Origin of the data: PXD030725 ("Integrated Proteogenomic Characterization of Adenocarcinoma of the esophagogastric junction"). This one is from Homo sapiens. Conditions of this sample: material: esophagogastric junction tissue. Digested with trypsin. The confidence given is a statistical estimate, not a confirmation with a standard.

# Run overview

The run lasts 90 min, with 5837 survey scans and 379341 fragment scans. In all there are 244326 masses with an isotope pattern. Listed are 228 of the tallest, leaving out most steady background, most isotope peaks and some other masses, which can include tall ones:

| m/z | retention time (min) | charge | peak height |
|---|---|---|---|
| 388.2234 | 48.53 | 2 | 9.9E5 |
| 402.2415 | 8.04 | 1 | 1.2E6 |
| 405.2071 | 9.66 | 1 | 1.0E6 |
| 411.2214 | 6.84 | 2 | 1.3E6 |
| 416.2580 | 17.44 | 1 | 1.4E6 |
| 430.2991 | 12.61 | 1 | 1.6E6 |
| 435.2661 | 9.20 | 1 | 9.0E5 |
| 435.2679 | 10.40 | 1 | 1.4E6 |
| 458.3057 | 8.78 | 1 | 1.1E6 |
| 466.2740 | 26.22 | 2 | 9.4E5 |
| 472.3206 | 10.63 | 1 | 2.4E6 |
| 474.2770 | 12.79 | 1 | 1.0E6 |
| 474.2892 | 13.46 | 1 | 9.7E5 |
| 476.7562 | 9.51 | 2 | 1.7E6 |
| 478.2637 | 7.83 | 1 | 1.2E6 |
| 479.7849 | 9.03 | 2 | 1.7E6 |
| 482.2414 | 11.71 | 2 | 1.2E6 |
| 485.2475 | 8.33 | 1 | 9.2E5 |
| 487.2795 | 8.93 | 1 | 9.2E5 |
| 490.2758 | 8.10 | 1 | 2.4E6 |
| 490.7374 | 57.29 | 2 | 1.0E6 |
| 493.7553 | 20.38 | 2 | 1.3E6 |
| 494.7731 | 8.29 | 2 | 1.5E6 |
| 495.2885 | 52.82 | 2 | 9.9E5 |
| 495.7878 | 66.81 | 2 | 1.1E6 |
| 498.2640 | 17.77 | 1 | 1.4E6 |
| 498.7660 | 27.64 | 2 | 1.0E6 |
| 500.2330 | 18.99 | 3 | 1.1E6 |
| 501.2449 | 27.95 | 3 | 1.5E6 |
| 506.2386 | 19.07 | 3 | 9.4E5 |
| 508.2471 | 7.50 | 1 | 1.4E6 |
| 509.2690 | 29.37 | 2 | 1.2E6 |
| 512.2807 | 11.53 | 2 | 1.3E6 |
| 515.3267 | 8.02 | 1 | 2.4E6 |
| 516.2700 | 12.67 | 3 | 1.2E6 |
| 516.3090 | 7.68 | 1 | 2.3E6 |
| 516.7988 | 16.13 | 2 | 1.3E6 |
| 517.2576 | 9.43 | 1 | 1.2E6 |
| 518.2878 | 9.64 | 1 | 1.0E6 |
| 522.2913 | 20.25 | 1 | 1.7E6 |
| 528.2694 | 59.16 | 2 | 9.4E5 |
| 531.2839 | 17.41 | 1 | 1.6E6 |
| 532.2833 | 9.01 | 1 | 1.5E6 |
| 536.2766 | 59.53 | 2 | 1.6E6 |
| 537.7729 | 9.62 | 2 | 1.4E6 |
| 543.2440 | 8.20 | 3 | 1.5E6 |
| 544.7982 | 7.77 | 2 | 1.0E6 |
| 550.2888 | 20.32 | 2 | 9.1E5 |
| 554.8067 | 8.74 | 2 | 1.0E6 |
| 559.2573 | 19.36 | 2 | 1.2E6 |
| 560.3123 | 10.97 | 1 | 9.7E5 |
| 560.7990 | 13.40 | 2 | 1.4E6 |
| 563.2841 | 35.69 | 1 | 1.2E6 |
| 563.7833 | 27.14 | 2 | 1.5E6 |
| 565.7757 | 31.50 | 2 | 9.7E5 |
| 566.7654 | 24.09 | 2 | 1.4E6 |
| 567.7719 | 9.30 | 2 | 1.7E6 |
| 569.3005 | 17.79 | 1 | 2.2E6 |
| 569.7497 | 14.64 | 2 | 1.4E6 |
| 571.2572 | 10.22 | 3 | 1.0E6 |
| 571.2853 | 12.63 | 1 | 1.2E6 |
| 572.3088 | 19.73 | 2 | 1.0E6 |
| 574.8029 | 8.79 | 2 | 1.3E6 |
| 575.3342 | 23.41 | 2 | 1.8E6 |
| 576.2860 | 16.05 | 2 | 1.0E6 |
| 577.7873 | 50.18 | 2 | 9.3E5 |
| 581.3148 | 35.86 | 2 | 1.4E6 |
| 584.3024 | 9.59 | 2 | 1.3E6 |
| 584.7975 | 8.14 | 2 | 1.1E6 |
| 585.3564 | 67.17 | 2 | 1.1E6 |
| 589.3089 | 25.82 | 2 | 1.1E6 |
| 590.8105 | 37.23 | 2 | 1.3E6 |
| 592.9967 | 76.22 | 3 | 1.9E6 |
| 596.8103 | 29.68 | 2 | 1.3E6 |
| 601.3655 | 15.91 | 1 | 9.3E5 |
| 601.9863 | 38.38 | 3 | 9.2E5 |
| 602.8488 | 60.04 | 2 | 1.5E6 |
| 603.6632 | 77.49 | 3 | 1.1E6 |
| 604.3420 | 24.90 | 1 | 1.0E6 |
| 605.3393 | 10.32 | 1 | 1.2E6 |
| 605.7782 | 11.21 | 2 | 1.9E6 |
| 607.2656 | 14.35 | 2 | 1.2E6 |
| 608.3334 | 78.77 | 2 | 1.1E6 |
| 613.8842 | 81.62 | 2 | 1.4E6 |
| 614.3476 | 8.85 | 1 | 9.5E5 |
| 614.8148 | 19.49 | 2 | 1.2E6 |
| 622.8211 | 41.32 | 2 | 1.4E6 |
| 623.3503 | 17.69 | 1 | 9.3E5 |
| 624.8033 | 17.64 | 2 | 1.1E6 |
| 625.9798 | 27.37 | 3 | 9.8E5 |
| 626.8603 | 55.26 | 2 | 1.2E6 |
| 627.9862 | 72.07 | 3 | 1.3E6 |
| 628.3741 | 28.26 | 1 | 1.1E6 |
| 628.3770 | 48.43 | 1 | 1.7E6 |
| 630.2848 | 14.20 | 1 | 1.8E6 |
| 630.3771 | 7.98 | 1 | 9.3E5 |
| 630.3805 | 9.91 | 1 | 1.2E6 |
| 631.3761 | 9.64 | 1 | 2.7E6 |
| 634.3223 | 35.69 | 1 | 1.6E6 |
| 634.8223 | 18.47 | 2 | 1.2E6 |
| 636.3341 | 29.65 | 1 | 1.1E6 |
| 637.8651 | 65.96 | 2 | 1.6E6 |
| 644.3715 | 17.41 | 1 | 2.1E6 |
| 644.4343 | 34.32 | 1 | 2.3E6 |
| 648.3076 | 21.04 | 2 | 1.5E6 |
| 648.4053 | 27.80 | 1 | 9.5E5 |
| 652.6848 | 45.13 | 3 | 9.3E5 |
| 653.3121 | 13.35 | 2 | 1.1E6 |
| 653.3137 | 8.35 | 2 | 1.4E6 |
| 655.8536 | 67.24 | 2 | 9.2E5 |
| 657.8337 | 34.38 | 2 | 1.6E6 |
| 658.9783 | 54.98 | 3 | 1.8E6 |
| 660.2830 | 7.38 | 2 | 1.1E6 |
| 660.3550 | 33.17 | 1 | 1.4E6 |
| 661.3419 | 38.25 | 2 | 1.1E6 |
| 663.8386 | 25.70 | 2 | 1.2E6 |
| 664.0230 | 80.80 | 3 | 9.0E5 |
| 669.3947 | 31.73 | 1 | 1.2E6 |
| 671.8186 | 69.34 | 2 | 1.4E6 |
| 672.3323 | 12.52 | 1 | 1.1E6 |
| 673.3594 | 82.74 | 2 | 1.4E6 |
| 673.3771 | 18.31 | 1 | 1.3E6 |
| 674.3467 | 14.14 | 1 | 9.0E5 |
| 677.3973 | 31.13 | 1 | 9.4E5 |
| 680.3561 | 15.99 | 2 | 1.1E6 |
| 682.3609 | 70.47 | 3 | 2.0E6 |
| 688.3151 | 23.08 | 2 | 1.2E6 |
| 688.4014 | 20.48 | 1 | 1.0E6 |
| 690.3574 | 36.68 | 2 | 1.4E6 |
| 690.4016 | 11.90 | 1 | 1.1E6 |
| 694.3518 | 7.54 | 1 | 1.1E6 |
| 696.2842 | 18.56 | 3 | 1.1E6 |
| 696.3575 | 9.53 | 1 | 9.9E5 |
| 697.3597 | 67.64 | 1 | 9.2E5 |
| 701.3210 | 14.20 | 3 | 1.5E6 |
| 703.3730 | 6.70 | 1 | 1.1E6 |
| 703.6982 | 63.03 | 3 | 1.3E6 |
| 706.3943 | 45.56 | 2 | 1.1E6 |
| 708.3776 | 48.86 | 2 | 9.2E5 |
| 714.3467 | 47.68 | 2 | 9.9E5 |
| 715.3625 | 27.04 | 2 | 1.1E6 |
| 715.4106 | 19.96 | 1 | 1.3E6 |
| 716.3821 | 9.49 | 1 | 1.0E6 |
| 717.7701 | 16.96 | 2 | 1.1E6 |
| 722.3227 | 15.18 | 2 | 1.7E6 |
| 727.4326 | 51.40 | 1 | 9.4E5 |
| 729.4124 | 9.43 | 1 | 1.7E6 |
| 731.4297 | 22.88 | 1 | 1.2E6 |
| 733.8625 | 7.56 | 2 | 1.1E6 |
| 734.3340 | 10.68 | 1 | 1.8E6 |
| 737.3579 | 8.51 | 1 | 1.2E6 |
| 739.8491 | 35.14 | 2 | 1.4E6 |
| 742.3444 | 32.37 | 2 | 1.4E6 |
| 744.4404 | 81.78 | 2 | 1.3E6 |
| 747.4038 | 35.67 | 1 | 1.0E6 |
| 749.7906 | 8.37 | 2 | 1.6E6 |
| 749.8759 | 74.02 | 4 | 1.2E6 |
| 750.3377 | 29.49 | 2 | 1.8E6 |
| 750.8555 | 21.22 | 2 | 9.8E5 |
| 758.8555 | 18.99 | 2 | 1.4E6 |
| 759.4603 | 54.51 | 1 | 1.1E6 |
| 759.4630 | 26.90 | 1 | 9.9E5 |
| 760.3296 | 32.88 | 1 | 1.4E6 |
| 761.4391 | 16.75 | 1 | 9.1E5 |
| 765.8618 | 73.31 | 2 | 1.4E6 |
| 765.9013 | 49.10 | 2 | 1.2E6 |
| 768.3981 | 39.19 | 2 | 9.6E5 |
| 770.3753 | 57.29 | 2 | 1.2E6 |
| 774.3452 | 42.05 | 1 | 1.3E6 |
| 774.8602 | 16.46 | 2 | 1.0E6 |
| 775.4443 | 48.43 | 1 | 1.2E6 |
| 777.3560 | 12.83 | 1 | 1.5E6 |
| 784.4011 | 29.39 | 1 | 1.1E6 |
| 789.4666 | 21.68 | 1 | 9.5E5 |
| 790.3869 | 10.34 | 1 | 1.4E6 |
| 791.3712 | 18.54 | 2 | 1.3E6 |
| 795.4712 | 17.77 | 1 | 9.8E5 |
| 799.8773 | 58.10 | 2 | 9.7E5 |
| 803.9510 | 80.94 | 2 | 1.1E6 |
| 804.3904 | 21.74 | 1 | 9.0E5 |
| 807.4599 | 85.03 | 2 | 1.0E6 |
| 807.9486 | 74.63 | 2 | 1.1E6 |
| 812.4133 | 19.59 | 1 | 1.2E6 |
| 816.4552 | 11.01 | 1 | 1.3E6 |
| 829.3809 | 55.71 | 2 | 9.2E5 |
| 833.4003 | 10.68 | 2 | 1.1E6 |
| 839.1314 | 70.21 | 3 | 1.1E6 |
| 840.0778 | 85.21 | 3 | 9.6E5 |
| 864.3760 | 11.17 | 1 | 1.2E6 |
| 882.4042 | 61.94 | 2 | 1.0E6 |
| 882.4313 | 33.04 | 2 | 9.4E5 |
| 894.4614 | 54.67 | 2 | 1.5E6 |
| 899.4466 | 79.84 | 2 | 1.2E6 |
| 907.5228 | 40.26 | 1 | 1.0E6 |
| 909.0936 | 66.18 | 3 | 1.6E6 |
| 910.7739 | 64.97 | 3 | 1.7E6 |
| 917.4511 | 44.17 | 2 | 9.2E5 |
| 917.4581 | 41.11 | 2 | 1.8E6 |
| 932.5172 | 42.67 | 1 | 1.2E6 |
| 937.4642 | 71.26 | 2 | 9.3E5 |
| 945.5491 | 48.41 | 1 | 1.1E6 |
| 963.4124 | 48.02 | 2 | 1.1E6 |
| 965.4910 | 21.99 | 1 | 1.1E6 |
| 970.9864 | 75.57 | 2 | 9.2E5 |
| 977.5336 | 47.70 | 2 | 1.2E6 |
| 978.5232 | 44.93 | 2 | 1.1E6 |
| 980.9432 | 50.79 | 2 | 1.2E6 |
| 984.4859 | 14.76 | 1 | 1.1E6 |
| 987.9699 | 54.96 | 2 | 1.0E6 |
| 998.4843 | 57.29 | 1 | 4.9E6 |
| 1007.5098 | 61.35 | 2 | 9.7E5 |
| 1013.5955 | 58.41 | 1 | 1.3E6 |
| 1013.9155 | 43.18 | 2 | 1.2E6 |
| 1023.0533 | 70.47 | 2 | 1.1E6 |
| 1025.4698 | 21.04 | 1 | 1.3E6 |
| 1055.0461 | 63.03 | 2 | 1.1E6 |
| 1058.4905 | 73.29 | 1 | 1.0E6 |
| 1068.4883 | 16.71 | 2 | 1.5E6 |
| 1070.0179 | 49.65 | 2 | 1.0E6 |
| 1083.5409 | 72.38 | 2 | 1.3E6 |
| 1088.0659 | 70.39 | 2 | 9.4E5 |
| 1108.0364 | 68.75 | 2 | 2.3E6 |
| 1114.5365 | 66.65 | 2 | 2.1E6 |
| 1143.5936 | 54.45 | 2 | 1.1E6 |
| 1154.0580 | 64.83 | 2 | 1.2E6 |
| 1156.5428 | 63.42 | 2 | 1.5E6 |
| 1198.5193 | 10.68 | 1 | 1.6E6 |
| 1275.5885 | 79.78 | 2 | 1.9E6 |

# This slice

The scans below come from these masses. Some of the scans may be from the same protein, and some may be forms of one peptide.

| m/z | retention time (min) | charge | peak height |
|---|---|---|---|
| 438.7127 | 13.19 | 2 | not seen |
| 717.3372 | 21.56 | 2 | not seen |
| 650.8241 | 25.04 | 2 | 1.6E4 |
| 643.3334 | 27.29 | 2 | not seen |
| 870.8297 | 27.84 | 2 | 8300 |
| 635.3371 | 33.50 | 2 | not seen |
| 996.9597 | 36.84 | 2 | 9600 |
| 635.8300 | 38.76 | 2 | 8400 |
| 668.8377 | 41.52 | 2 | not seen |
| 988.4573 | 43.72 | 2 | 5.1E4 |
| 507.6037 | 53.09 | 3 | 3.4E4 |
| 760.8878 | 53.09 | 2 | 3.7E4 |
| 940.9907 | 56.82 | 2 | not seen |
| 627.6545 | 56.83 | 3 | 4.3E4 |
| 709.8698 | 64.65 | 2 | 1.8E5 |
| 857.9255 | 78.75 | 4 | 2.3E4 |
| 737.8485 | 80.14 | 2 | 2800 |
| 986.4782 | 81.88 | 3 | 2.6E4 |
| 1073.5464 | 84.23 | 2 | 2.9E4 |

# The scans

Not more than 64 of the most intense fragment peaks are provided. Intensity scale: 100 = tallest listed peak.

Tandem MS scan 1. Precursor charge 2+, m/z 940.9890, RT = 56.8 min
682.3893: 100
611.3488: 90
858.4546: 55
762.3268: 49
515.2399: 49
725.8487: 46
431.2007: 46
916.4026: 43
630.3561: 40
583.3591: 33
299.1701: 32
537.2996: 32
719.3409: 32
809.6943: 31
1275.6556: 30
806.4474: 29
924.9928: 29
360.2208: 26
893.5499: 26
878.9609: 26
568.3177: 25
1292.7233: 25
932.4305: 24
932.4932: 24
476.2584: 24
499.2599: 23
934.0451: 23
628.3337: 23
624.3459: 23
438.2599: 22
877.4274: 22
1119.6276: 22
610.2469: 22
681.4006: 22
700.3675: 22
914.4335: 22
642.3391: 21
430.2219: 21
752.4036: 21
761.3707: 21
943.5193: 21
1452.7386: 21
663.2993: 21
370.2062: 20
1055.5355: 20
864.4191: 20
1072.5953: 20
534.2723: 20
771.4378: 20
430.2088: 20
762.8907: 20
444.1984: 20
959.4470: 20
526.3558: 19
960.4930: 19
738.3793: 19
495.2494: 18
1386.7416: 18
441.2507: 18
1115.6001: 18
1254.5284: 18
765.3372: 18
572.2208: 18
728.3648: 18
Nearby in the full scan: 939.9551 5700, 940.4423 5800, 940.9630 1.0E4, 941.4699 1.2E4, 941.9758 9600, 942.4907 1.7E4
Fragment assignments: 360.2208 y4; 568.3177 y6 +HA; 681.4006 y7 +L; 893.5499 y9 +VI; 1119.6276 y11 +PE; 430.2088 b3 +KWD; 762.3268 b6 +TC(cam)A; 725.8487 b12 2+; 761.3707 b13 2+ +A
Best match: KWDTC(cam)APEVILHAVGGK
Posterior probability: 0.90
Lower-ranked matches: n/a
Protein: 3'(2'),5'-bisphosphate nucleotidase 1 (BPNT1, O95861)

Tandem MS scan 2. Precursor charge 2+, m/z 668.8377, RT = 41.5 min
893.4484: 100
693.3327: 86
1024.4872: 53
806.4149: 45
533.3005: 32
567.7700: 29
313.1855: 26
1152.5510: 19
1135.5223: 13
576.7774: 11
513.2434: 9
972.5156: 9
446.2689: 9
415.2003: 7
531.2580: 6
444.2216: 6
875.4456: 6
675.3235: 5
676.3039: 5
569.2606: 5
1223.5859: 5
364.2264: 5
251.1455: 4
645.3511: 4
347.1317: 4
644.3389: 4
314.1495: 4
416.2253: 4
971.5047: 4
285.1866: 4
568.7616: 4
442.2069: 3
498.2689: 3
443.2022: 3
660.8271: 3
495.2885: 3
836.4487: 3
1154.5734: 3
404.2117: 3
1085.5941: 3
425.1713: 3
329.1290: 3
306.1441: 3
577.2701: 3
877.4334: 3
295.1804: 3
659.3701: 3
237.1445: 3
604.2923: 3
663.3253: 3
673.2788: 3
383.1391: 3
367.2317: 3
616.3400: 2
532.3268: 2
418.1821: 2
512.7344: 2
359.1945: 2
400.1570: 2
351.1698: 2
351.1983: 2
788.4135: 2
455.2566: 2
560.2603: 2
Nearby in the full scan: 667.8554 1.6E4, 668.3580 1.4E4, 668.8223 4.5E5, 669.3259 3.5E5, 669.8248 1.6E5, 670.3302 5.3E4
Fragment assignments: 446.2689 y4; 533.3005 y5 +S; 693.3327 y6 +C(cam); 806.4149 y7 +I; 893.4484 y8 +S; 1024.4872 y9 +M; 1152.5510 y10 +Q; 576.7774 y10 2+; 1223.5859 y11 +A; 313.1855 b3 +LAQ; 444.2216 b4 +M; 531.2580 b5 +S; 644.3389 b6 +I; 675.3235 y6-H2O; 676.3039 y6-NH3; 788.4135 y7-H2O; 875.4456 y8-H2O; 1135.5223 y10-NH3; 567.7700 y10-H2O 2+; 513.2434 b5-H2O; 285.1866 a3
Best match: LAQMSIC(cam)SSLAR
Posterior probability: 0.99
Lower-ranked matches: n/a
Protein: 3'(2'),5'-bisphosphate nucleotidase 1 (BPNT1, O95861)

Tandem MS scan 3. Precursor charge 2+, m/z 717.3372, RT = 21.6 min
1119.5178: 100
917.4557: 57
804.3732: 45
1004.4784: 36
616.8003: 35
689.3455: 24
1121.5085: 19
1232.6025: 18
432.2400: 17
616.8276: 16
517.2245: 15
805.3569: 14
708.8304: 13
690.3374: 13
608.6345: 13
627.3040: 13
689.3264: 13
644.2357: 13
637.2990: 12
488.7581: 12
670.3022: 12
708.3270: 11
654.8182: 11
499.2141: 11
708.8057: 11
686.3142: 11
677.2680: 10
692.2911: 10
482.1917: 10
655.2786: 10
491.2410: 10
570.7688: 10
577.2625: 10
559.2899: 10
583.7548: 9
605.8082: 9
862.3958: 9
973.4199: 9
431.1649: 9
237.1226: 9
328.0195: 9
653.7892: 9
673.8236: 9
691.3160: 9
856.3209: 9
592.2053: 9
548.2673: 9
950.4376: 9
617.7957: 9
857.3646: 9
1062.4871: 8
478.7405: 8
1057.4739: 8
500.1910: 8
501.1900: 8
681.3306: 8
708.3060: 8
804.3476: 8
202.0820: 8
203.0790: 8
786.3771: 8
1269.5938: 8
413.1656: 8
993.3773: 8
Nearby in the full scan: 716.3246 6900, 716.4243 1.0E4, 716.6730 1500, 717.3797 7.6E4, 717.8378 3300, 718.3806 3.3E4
Fragment assignments: 432.2400 y4; 689.3455 y6 +EQ; 804.3732 y7 +D; 917.4557 y8 +L; 1119.5178 y10 +N(deam)S; 1232.6025 y11 +L; 616.8003 y11 2+; 673.8236 y12 2+ +N; 202.0820 b2 +SN; 517.2245 b5 +LN(deam)S; 413.1656 b4-NH3; 499.2141 b5-H2O; 708.8304 precursor-NH3 2+
Best match: SNLN(deam)SLDEQEGVK
Posterior probability: 0.99
Lower-ranked matches: n/a
Protein: Gamma-glutamylcyclotransferase (GGCT, O75223)

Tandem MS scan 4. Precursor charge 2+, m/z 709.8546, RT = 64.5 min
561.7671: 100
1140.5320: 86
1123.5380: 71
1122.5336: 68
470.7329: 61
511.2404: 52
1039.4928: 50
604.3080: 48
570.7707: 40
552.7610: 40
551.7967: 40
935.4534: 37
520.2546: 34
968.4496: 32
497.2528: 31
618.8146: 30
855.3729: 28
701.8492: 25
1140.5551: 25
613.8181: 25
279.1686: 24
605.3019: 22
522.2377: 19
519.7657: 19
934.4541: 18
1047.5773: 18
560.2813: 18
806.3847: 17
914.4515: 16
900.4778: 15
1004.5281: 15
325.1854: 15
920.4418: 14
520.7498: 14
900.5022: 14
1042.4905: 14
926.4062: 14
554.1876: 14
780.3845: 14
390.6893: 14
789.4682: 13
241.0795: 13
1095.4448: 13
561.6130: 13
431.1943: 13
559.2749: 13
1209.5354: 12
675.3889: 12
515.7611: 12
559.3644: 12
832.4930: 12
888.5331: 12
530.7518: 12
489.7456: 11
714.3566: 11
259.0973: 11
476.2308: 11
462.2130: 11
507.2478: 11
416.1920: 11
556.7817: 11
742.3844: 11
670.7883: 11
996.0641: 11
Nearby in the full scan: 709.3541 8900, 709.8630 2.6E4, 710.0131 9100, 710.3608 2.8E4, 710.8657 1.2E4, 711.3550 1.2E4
Fragment assignments: 279.1686 y2 +IF; 551.7967 y10 2+; 855.3729 b8; 968.4496 b9 +I; 1039.4928 b10 +A; 520.2546 b10 2+; 1140.5320 b11 +T; 570.7707 b11 2+; 511.2404 b10-H2O 2+; 1122.5336 b11-H2O; 1123.5380 b11-NH3; 561.7671 b11-H2O 2+; 618.8146 b12-NH3 2+; 416.1920 QTW internal
Best match: TSQTWHGGIATIF
Posterior probability: 0.35
Lower-ranked matches: n/a
Protein: Gamma-glutamylcyclotransferase (GGCT, O75223), if the peptide is right

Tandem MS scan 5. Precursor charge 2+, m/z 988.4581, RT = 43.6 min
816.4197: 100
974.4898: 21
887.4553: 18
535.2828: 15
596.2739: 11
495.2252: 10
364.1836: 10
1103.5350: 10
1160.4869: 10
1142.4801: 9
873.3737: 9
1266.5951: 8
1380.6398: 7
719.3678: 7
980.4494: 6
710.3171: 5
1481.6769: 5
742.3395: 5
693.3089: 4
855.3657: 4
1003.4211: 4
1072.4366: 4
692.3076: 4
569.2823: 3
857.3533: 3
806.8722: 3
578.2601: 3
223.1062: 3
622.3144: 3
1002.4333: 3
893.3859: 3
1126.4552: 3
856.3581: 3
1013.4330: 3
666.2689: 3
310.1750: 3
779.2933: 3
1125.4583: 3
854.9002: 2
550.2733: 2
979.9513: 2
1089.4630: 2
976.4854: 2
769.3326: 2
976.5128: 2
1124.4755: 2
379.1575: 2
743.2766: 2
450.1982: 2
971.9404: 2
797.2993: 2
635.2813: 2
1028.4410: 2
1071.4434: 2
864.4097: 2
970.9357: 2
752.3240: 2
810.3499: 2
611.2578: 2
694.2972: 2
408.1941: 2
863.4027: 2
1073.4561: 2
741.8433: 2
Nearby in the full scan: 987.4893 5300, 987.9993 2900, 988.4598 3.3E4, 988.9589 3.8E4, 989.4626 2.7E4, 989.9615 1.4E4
Fragment assignments: 310.1750 y2 +YK; 535.2828 y4 +PQ; 622.3144 y5 +S; 719.3678 y6 +P; 816.4197 y7 +P; 887.4553 y8 +A; 974.4898 y9 +S; 1103.5350 y10 +E; 1266.5951 y11 +Y; 1380.6398 y12 +N; 1481.6769 y13 +T; 806.8722 y14 2+ +M; 863.4027 y15 2+ +L; 364.1836 b3 +SYL; 495.2252 b4 +M; 596.2739 b5 +T; 710.3171 b6 +N; 873.3737 b7 +Y; 1002.4333 b8 +E; 1089.4630 b9 +S; 1160.4869 b10 +A; 854.9002 y15-NH3 2+; 578.2601 b5-H2O; 692.3076 b6-H2O; 855.3657 b7-H2O; 856.3581 b7-NH3; 1071.4434 b9-H2O; 1072.4366 b9-NH3; 1142.4801 b10-H2O; 223.1062 a2; 979.9513 precursor-NH3 2+; 379.1575 TNY internal; 408.1941 YLM internal
Best match: SYLMTNYESAPPSPQYK
Posterior probability: 0.99
Lower-ranked matches: n/a
Protein: Gamma-glutamylcyclotransferase (GGCT, O75223)

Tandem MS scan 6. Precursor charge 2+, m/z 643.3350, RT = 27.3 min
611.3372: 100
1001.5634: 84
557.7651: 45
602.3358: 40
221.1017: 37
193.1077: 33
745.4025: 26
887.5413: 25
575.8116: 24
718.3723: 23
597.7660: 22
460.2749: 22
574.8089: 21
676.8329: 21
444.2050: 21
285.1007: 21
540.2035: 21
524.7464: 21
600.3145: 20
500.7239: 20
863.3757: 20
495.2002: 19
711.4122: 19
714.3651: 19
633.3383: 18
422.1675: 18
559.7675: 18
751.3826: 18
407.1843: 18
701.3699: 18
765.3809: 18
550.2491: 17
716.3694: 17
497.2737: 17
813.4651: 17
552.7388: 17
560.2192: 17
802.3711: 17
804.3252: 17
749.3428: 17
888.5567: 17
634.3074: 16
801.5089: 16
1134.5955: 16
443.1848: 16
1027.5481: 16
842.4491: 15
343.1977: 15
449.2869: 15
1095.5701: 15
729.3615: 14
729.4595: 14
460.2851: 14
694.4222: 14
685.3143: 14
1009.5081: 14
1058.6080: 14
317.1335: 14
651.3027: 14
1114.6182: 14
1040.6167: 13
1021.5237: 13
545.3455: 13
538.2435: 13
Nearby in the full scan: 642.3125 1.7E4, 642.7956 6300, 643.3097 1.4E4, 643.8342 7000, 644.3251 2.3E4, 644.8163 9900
Fragment assignments: 460.2851 y4; 729.4595 y7 +GVL; 887.5413 y9 +SA; 1001.5634 y10 +N; 574.8089 y11 2+ +M(ox); 285.1007 b2 +HM(ox); 221.1017 b2-CH4SO; 611.3372 precursor-CH4SO 2+
Best match: HM(ox)NSAGVLATLR
Posterior probability: 0.90
Lower-ranked matches: n/a
Protein: 3'(2'),5'-bisphosphate nucleotidase 1 (BPNT1, O95861)

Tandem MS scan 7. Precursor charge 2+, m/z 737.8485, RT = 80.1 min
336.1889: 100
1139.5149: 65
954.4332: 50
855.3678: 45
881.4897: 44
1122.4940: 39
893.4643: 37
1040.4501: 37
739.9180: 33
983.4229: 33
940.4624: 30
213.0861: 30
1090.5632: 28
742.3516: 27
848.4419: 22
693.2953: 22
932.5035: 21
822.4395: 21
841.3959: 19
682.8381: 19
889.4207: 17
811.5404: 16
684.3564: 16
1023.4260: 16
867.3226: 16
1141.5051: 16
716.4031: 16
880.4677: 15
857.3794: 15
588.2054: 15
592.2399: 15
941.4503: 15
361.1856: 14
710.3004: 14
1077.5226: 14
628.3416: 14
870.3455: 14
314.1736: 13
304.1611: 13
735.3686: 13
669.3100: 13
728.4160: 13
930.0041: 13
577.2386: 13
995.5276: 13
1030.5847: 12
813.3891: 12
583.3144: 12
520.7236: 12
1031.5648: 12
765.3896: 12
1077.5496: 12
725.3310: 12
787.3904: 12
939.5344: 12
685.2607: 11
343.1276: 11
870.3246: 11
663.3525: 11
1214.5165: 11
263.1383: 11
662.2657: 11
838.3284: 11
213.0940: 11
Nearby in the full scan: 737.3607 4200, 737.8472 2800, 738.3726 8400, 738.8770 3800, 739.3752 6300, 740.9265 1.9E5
Fragment assignments: 336.1889 y3 +FGL; 765.3896 y7; 1077.5496 y10 +PNT; 710.3004 b7; 870.3455 b8 +C(cam); 983.4229 b9 +L; 1040.4501 b10 +G; 1139.5149 b11 +V; 848.4419 y8-H2O; 592.2399 b6-NH3; 693.2953 b7-NH3; 1023.4260 b10-NH3; 1122.4940 b11-NH3; 361.1856 GVFG internal; 685.2607 PDPNTC(cam) internal
Best match: ANPDPNTC(cam)LGVFGL
Posterior probability: 0.80
Lower-ranked matches: n/a
Protein: Transformer-2 protein homolog alpha (TRA2A, Q13595), if the peptide is right

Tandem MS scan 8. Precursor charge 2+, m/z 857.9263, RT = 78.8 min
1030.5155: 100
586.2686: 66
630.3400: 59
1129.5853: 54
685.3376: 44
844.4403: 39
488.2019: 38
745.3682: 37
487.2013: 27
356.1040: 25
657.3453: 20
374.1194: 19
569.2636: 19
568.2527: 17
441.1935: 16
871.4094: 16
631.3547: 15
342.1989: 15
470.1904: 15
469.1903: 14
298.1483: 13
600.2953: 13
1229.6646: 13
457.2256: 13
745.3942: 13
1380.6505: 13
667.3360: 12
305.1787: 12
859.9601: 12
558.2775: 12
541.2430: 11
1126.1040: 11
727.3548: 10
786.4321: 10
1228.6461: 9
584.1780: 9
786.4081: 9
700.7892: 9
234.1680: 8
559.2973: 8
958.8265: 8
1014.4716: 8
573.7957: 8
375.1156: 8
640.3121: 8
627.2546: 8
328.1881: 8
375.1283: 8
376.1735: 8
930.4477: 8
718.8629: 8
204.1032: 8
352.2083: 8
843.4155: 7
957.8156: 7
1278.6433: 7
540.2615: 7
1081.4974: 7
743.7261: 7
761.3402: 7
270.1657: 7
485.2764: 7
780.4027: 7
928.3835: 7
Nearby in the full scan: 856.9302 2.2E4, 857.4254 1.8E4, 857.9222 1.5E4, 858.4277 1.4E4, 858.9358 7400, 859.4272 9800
Fragment assignments: 305.1787 y3 +GTK; 630.3400 y6 +PLD; 745.3682 y7 +D; 844.4403 y8 +V; 1030.5155 y9 +W; 1129.5853 y10 +V; 1228.6461 y11 +V; 374.1194 b3 +EED; 487.2013 b4 +L; 586.2686 b5 +V; 685.3376 b6 +V; 871.4094 b7 +W; 727.3548 y7-H2O; 356.1040 b3-H2O; 469.1903 b4-H2O; 568.2527 b5-H2O; 667.3360 b6-H2O; 558.2775 a5; 657.3453 a6; 843.4155 a7; 441.1935 DPLD internal; 457.2256 EDLV internal
Best match: EEDLVVWVDPLDGTK
Posterior probability: 0.99
Lower-ranked matches: n/a
Protein: 3'(2'),5'-bisphosphate nucleotidase 1 (BPNT1, O95861)

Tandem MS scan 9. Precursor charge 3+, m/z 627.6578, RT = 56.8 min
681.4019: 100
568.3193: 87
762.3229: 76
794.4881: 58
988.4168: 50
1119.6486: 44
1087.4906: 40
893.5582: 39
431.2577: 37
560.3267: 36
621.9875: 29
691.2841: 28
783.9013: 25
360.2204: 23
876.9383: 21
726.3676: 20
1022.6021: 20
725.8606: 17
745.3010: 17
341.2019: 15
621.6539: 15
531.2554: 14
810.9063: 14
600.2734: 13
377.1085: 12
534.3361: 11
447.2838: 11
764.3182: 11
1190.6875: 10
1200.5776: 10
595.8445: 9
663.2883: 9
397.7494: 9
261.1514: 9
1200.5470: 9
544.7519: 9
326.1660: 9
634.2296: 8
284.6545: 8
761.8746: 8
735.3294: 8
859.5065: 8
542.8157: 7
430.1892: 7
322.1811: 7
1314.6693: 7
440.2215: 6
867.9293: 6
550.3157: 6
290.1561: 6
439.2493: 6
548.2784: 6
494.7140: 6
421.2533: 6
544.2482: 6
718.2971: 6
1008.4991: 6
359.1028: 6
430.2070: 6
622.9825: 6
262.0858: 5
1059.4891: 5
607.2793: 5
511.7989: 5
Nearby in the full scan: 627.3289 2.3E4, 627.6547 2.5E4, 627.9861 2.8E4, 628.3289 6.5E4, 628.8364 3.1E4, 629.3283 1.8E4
Same neutral mass as scan 1, at another charge and at about the same time. Recurring here: that scan's b3, b6, b12 2+, y4, y6, y7, y9 and y11.
Fragment assignments: 261.1514 y3 +GGK; 360.2204 y4 +V; 431.2577 y5 +A; 568.3193 y6 +H; 681.4019 y7 +L; 341.2019 y7 2+; 794.4881 y8 +I; 397.7494 y8 2+; 893.5582 y9 +V; 447.2838 y9 2+; 1022.6021 y10 +E; 511.7989 y10 2+; 1119.6486 y11 +P; 560.3267 y11 2+; 1190.6875 y12 +A; 595.8445 y12 2+; 783.9013 y15 2+ +DTC(cam); 876.9383 y16 2+ +W; 430.2070 b3 +KWD; 531.2554 b4 +T; 691.2841 b5 +C(cam); 762.3229 b6 +A; 430.1892 b7 2+ +P; 988.4168 b8 +E; 494.7140 b8 2+; 1087.4906 b9 +V; 544.2482 b9 2+; 1200.5776 b10 +I; 725.8606 b12 2+ +LH; 810.9063 b14 2+ +AV; 867.9293 b16 2+ +GG; 745.3010 b6-NH3; 663.2883 a5; 1059.4891 a9; 621.6539 precursor-H2O 3+; 621.9875 precursor-NH3 3+; 262.0858 TC(cam) internal; 359.1028 DTC(cam)-H2O internal; 377.1085 DTC(cam) internal; 421.2533 LHAV internal; 726.3676 b12 2+ isotope
Best match: KWDTC(cam)APEVILHAVGGK
Posterior probability: 0.99
Lower-ranked matches: n/a
Protein: 3'(2'),5'-bisphosphate nucleotidase 1 (BPNT1, O95861)

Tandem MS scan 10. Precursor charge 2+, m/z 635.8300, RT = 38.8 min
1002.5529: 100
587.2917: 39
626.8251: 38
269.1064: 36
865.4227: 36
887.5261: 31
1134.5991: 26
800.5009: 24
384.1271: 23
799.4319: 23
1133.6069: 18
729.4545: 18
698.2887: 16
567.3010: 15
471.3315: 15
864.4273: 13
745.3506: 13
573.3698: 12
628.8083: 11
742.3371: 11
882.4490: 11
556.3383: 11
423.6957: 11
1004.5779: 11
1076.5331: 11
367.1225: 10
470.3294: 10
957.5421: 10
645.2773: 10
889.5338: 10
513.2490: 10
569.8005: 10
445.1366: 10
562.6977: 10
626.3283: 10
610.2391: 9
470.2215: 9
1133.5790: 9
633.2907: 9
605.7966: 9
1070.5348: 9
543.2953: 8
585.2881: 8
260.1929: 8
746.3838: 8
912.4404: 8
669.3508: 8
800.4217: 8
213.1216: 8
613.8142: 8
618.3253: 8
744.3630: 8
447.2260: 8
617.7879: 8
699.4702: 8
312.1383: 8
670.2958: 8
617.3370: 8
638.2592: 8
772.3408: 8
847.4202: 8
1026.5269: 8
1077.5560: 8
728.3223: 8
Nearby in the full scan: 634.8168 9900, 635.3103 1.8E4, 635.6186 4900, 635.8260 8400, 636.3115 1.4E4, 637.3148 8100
Against scan 6, this peptide measures about 15.01 Da lighter. The peaks in common include scan 6's y7 and y9. Shifted by that mass, divided by the ion's charge: that scan's y11 2+ to 567.3010.
Fragment assignments: 573.3698 y5; 729.4545 y7 +GV; 800.5009 y8 +A; 887.5261 y9 +S; 1002.5529 y10 +N(deam); 1133.6069 y11 +M; 567.3010 y11 2+; 269.1064 b2 +HM; 384.1271 b3 +N(deam); 698.2887 b7; 556.3383 y5-NH3; 670.2958 a7; 626.8251 precursor-H2O 2+
Best match: HMN(deam)SAGVLATLR
Posterior probability: 0.99
Lower-ranked matches: n/a
Protein: 3'(2'),5'-bisphosphate nucleotidase 1 (BPNT1, O95861)

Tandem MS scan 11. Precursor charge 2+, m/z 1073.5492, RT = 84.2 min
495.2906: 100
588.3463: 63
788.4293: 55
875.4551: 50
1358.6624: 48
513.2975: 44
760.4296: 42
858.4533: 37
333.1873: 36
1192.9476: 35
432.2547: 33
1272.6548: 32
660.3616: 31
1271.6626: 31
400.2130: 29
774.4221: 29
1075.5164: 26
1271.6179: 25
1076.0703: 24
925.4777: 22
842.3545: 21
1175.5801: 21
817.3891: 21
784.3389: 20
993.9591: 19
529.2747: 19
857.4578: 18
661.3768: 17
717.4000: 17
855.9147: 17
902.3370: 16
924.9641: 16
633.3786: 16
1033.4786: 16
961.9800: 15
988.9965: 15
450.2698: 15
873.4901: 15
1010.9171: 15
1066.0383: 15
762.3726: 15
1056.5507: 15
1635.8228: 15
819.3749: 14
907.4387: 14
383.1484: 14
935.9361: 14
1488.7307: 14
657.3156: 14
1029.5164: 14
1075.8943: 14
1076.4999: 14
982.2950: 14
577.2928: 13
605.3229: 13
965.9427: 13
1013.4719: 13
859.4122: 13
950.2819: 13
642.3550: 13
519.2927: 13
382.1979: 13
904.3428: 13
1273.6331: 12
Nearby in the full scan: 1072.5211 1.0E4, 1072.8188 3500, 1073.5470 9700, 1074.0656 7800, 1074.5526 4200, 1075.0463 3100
Fragment assignments: 333.1873 y2 +WK; 432.2547 y3 +V; 588.3463 y5 +GV; 774.4221 y6 +W; 873.4901 y7 +V; 1271.6179 y11; 1358.6624 y12 +S; 817.3891 y14 2+ +FQ; 400.2130 b5; 513.2975 b6 +I; 660.3616 b7 +F; 788.4293 b8 +Q; 875.4551 b9 +S; 1029.5164 b11 +PG; 382.1979 b5-H2O; 495.2906 b6-H2O; 642.3550 b7-H2O; 857.4578 b9-H2O; 760.4296 a8
Best match: GGIATIFQSPGDEVWGVVWK
Posterior probability: 0.99
Lower-ranked matches: n/a
Protein: Gamma-glutamylcyclotransferase (GGCT, O75223)

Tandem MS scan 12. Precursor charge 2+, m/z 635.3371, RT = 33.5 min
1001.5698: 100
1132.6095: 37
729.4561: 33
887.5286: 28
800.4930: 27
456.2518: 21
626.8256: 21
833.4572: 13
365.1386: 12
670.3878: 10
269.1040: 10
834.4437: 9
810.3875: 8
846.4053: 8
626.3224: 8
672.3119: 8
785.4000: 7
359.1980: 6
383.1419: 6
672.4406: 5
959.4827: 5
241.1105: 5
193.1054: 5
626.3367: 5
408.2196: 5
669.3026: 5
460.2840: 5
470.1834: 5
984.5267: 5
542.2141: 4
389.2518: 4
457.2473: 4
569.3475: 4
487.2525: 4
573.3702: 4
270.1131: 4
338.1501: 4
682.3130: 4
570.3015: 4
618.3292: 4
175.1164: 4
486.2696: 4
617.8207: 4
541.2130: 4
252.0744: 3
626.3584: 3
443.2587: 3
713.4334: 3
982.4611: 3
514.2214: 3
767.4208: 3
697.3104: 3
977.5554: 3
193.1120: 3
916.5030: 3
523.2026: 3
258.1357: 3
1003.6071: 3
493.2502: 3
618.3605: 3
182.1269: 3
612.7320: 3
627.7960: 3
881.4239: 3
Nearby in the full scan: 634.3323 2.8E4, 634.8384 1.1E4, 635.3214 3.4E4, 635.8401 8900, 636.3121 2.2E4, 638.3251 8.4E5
Compared with scan 10, this peptide measures about 0.99 Da lighter. Shared peaks include scan 10's b2, y5, y7, y8 and y9. Shifted by that mass: scan 10's b3 to 383.1419, b7 to 697.3104, y10 to 1001.5698, y11 to 1132.6095.
Fragment assignments: 175.1164 y1 +R; 389.2518 y3 +TL; 460.2840 y4 +A; 573.3702 y5 +L; 672.4406 y6 +V; 729.4561 y7 +G; 800.4930 y8 +A; 887.5286 y9 +S; 1001.5698 y10 +N; 1132.6095 y11 +M; 269.1040 b2 +HM; 383.1419 b3 +N; 470.1834 b4 +S; 541.2130 b5 +A; 697.3104 b7 +GV; 810.3875 b8 +L; 881.4239 b9 +A; 982.4611 b10 +T; 443.2587 y4-NH3; 984.5267 y10-NH3; 365.1386 b3-H2O; 523.2026 b5-H2O; 241.1105 a2; 626.3367 precursor-H2O 2+; 626.8256 precursor-NH3 2+
Best match: HMNSAGVLATLR
Posterior probability: 0.99
Lower-ranked matches: n/a
Protein: 3'(2'),5'-bisphosphate nucleotidase 1 (BPNT1, O95861)

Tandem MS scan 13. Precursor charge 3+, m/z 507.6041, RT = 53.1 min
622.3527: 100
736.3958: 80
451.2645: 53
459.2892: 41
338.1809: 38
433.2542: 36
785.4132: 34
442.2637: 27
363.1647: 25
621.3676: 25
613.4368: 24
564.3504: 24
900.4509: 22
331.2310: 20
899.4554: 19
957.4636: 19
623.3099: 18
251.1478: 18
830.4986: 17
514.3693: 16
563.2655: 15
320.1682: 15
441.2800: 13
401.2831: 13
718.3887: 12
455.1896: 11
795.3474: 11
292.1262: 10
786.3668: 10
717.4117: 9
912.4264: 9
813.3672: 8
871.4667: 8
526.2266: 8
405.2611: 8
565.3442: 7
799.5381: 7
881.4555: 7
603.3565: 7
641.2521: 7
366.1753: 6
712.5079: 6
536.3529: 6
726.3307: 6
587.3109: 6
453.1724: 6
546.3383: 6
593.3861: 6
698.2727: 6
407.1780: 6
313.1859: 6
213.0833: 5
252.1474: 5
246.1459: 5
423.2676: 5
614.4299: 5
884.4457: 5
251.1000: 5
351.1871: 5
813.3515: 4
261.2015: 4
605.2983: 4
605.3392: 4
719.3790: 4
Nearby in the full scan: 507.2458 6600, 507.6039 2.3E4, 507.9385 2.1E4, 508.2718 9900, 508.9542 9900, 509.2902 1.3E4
Fragment assignments: 331.2310 y3 +AIK; 459.2892 y4 +Q; 622.3527 y5 +Y; 785.4132 y6 +Y; 900.4509 y7 +D; 957.4636 y8 +G; 251.1478 b2 +LH; 338.1809 b3 +S; 451.2645 b4 +L; 564.3504 b5 +L; 621.3676 b6 +G; 736.3958 b7 +D; 899.4554 b8 +Y; 441.2800 y4-H2O; 442.2637 y4-NH3; 320.1682 b3-H2O; 433.2542 b4-H2O; 546.3383 b5-H2O; 603.3565 b6-H2O; 718.3887 b7-H2O; 881.4555 b8-H2O; 423.2676 a4; 536.3529 a5; 871.4667 a8; 292.1262 YQ internal; 313.1859 QAI internal; 363.1647 YQA internal; 455.1896 YYQ internal; 526.2266 YYQA internal
Best match: LHSLLGDYYQAIK
Posterior probability: 0.98
Lower-ranked matches: n/a
Protein: Eukaryotic translation initiation factor 3 subunit L (EIF3L, Q9Y262)

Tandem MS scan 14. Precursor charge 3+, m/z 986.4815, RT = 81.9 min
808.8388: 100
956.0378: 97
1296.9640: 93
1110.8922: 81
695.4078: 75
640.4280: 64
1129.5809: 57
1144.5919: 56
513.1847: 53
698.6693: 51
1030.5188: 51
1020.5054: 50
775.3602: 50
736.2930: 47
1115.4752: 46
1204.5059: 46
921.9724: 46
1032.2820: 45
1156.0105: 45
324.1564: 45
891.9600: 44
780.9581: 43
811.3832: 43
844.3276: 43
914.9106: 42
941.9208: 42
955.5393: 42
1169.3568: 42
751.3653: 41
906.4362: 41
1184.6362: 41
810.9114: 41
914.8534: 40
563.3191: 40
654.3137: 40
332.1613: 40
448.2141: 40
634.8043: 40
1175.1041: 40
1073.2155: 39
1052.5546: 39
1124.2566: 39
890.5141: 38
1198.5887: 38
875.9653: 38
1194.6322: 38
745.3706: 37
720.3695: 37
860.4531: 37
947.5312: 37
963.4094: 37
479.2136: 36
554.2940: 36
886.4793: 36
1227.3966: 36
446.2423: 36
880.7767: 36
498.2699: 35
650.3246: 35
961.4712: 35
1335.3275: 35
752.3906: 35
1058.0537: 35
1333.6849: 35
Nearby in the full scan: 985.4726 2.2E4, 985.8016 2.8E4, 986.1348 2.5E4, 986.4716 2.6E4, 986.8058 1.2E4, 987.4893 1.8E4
Relative to scan 8, the neutral mass is about 1242.58 Da heavier. Shared peaks include scan 8's y7, y9 and y10.
Fragment assignments: 745.3706 y7; 1030.5188 y9 +WV; 1129.5809 y10 +V; 921.9724 y16 2+; 844.3276 b7; 1115.4752 b10 +SAI; 808.8388 b14 2+; 914.9106 b16 2+ +LV; 720.3695 y13-NH3 2+; 1156.0105 b20-NH3 2+
Best match: (pyro)-QPC(cam)PSQYSAIKEEDLVVWVDPLDGTK
Posterior probability: 0.60
Lower-ranked matches: n/a
Protein: 3'(2'),5'-bisphosphate nucleotidase 1 (BPNT1, O95861), if the peptide is right

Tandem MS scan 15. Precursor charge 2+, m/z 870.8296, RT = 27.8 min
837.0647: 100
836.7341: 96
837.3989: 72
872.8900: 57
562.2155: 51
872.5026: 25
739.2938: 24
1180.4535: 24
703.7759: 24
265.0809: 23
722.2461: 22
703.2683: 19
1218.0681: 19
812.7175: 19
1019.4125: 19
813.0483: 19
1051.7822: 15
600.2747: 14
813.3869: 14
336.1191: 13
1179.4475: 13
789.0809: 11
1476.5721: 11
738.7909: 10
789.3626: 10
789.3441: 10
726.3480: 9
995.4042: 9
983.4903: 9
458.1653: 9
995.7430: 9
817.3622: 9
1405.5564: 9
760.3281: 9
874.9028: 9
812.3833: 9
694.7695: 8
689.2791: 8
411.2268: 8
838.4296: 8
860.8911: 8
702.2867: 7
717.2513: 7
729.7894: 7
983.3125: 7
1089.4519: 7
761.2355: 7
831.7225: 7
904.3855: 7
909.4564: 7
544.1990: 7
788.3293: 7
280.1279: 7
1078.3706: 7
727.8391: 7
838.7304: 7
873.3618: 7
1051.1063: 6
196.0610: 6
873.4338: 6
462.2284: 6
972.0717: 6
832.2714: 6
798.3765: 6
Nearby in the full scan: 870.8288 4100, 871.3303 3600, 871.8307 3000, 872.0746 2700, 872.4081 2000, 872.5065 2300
Fragment assignments: 265.0809 y2 +MD; 336.1191 y3 +A; 562.2155 y5 +PE; 722.2461 y6 +C(cam); 760.3281 b7; 817.3622 b8 +G; 904.3855 b9 +S; 1019.4125 b10 +D; 1179.4475 b11 +C(cam); 1405.5564 b13 +PE; 1476.5721 b14 +A; 544.1990 y5-H2O; 411.2268 b4-H2O; 789.3626 a8
Best match: EVVTSEDGSDC(cam)PEAMD
Posterior probability: 0.90
Lower-ranked matches: n/a
Protein: Fibrinogen alpha chain (FGA, P02671)

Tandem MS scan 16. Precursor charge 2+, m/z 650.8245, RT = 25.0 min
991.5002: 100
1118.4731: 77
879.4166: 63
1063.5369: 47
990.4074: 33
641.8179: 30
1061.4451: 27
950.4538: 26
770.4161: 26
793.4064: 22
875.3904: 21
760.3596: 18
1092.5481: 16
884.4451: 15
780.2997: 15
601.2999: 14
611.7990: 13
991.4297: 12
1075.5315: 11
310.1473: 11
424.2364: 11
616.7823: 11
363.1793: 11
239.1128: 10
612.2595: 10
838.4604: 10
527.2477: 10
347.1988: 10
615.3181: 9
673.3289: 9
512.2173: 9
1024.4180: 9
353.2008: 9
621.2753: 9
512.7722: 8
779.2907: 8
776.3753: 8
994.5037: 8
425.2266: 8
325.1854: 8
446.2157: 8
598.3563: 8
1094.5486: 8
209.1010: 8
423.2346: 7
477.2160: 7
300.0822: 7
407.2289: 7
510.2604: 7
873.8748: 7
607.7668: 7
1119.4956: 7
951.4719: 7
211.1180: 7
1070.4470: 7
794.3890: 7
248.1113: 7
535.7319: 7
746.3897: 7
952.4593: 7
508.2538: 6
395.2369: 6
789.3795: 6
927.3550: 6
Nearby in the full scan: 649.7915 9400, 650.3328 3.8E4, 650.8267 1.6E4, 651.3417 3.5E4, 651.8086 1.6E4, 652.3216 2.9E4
Fragment assignments: 363.1793 y3 +MGR; 793.4064 y7; 991.5002 y9 +PT; 1092.5481 y10 +T; 615.3181 y11 2+ +H; 209.1010 b2 +AH; 310.1473 b3 +T; 508.2538 b5 +PT; 776.3753 y7-NH3; 1075.5315 y10-NH3; 641.8179 precursor-H2O 2+
Best match: AHTPTPGIYMGR
Posterior probability: 0.75
Lower-ranked matches: n/a
Protein: Transformer-2 protein homolog alpha (TRA2A, Q13595), if the peptide is right

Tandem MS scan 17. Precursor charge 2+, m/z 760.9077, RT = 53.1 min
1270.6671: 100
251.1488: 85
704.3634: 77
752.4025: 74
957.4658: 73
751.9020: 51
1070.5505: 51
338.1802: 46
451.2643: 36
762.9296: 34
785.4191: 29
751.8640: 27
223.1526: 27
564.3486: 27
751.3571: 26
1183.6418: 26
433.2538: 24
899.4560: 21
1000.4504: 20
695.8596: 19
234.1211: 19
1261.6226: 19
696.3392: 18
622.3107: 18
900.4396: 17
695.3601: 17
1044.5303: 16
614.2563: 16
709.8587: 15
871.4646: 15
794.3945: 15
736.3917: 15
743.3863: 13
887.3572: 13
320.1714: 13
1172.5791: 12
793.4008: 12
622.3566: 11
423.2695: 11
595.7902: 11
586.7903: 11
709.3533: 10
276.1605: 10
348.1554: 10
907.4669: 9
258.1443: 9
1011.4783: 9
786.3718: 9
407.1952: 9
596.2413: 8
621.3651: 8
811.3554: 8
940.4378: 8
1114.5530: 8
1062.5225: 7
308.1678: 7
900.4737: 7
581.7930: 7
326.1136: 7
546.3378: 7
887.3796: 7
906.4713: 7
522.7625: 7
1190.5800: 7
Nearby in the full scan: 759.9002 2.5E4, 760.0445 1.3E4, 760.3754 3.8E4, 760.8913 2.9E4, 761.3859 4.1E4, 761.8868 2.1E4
Same neutral mass as scan 13, in a different charge state and at about the same time. The peaks in common include that scan's b5, b6, b7, b8, y5, y6, y7 and y8.
Fragment assignments: 622.3566 y5; 785.4191 y6 +Y; 900.4396 y7 +D; 957.4658 y8 +G; 1070.5505 y9 +L; 1183.6418 y10 +L; 1270.6671 y11 +S; 704.3634 y12 2+ +H; 251.1488 b2 +LH; 338.1802 b3 +S; 451.2643 b4 +L; 564.3486 b5 +L; 621.3651 b6 +G; 736.3917 b7 +D; 899.4560 b8 +Y; 1062.5225 b9 +Y; 1190.5800 b10 +Q; 595.7902 b10 2+; 1261.6226 b11 +A; 940.4378 y8-NH3; 695.3601 y12-H2O 2+; 695.8596 y12-NH3 2+; 320.1714 b3-H2O; 433.2538 b4-H2O; 546.3378 b5-H2O; 1044.5303 b9-H2O; 522.7625 b9-H2O 2+; 1172.5791 b10-H2O; 586.7903 b10-H2O 2+; 622.3107 b11-H2O 2+; 223.1526 a2; 423.2695 a4; 871.4646 a8; 751.9020 precursor-H2O 2+; 752.4025 precursor-NH3 2+
Best match: LHSLLGDYYQAIK
Posterior probability: 0.99
Lower-ranked matches: n/a
Protein: Eukaryotic translation initiation factor 3 subunit L (EIF3L, Q9Y262)
Probably co-isolated: EFAEHIC(cam)LLMEK/2 at m/z 760.37, with 348.1554 b3; 407.1952 y3; 614.2563 b5; 906.4713 y7; 1000.4504 b8

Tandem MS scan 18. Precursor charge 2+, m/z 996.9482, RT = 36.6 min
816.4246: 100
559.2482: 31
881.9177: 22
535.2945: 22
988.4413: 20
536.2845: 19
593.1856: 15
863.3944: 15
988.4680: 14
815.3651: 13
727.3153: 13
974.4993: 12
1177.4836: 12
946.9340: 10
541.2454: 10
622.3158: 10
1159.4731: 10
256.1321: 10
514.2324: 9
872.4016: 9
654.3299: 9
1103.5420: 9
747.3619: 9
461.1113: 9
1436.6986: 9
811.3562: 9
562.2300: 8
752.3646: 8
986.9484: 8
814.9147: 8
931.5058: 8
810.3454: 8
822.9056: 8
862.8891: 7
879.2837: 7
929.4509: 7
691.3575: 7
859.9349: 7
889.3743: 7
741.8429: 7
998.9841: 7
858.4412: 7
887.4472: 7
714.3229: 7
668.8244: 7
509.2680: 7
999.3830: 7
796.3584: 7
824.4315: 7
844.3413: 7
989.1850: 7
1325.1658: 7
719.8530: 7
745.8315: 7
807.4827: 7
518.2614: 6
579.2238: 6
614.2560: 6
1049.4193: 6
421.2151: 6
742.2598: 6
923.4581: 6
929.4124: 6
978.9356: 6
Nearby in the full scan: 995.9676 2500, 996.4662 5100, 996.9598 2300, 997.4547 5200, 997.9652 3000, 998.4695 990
Compared with scan 5, the neutral mass is about 16.98 Da heavier. Recurring here: scan 5's y4, y5, y7, y8, y9 and y10. Moved by the same mass, divided by the ion's charge: scan 5's b10 to 1177.4836, y14 2+ to 815.3651.
Fragment assignments: 535.2945 y4; 622.3158 y5 +S; 816.4246 y7 +PP; 887.4472 y8 +A; 974.4993 y9 +S; 1103.5420 y10 +E; 741.8429 y13 2+ +TN(deam)Y; 815.3651 y14 2+ +M(ox); 1177.4836 b10; 421.2151 y3-NH3; 518.2614 y4-NH3; 862.8891 y15-H2O 2+; 863.3944 y15-NH3 2+; 1159.4731 b10-H2O; 988.4413 precursor-NH3 2+; 256.1321 SAP internal
Best match: SYLM(ox)TN(deam)YESAPPSPQYK
Posterior probability: 0.90
Lower-ranked matches: n/a
Protein: Gamma-glutamylcyclotransferase (GGCT, O75223)

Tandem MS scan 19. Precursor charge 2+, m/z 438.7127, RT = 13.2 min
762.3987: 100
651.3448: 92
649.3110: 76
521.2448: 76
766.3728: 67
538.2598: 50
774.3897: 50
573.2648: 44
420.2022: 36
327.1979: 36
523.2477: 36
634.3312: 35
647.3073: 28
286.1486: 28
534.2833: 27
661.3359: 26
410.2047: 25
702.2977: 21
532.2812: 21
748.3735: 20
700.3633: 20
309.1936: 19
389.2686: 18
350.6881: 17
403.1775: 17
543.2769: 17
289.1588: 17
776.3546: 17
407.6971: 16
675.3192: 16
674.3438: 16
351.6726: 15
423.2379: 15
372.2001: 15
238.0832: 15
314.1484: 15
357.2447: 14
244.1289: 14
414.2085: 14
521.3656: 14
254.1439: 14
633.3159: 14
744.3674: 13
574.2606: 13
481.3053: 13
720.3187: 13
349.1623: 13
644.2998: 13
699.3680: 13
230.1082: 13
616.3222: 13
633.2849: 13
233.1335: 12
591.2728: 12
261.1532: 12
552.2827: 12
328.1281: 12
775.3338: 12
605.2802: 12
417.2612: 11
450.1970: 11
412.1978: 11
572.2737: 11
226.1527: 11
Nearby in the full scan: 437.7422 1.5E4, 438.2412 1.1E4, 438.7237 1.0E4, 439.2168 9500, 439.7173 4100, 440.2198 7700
Fragment assignments: 538.2598 y4; 651.3448 y5 +L; 748.3735 y6 +D(-h2o); 410.2047 b4; 573.2648 b5 +Y; 702.2977 b6 +E; 286.1486 y2-H2O; 450.1970 y3-NH3; 521.2448 y4-NH3; 634.3312 y5-NH3
Best match: QD(-h2o)LAYER
Posterior probability: 0.65
Lower-ranked matches: n/a
Protein: Eukaryotic translation initiation factor 3 subunit L (EIF3L, Q9Y262), if the peptide is right

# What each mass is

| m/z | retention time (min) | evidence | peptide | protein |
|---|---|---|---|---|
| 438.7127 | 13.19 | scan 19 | QD(-h2o)LAYER (uncertain) | EIF3L, if the peptide is right |
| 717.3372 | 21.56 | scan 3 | SNLN(deam)SLDEQEGVK | GGCT |
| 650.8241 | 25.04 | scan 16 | AHTPTPGIYMGR (uncertain) | TRA2A, if the peptide is right |
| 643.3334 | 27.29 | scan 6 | HM(ox)NSAGVLATLR | BPNT1 |
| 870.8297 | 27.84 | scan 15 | EVVTSEDGSDC(cam)PEAMD | FGA |
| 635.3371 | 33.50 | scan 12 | HMNSAGVLATLR | BPNT1 |
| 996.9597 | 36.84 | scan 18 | SYLM(ox)TN(deam)YESAPPSPQYK | GGCT |
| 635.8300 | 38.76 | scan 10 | HMN(deam)SAGVLATLR | BPNT1 |
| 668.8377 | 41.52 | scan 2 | LAQMSIC(cam)SSLAR | BPNT1 |
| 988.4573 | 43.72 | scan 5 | SYLMTNYESAPPSPQYK | GGCT |
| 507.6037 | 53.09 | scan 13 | LHSLLGDYYQAIK | EIF3L |
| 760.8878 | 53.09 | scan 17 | LHSLLGDYYQAIK | EIF3L |
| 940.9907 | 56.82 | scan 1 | KWDTC(cam)APEVILHAVGGK | BPNT1 |
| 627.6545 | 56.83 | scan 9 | KWDTC(cam)APEVILHAVGGK | BPNT1 |
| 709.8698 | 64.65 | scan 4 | TSQTWHGGIATIF (only a guess) | GGCT, if the peptide is right |
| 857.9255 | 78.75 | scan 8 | EEDLVVWVDPLDGTK | BPNT1 |
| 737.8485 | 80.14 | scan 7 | ANPDPNTC(cam)LGVFGL (uncertain) | TRA2A, if the peptide is right |
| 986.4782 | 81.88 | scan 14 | (pyro)-QPC(cam)PSQYSAIKEEDLVVWVDPLDGTK (uncertain) | BPNT1, if the peptide is right |
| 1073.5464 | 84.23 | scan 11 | GGIATIFQSPGDEVWGVVWK | GGCT |

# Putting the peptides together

- Scans 1, 2, 6, 8, 9, 10 and 12: 4 peptides of 3'(2'),5'-bisphosphate nucleotidase 1 (BPNT1, O95861). These scans cover residues 53-64, 109-123, 245-261 and 278-289 of its 308 residues. Scan 14 may belong here too.
- Scans 3, 5, 11 and 18: 3 peptides of Gamma-glutamylcyclotransferase (GGCT, O75223). These scans cover residues 66-85, 89-101 and 124-140 of its 188 residues. Scan 4 may belong here too.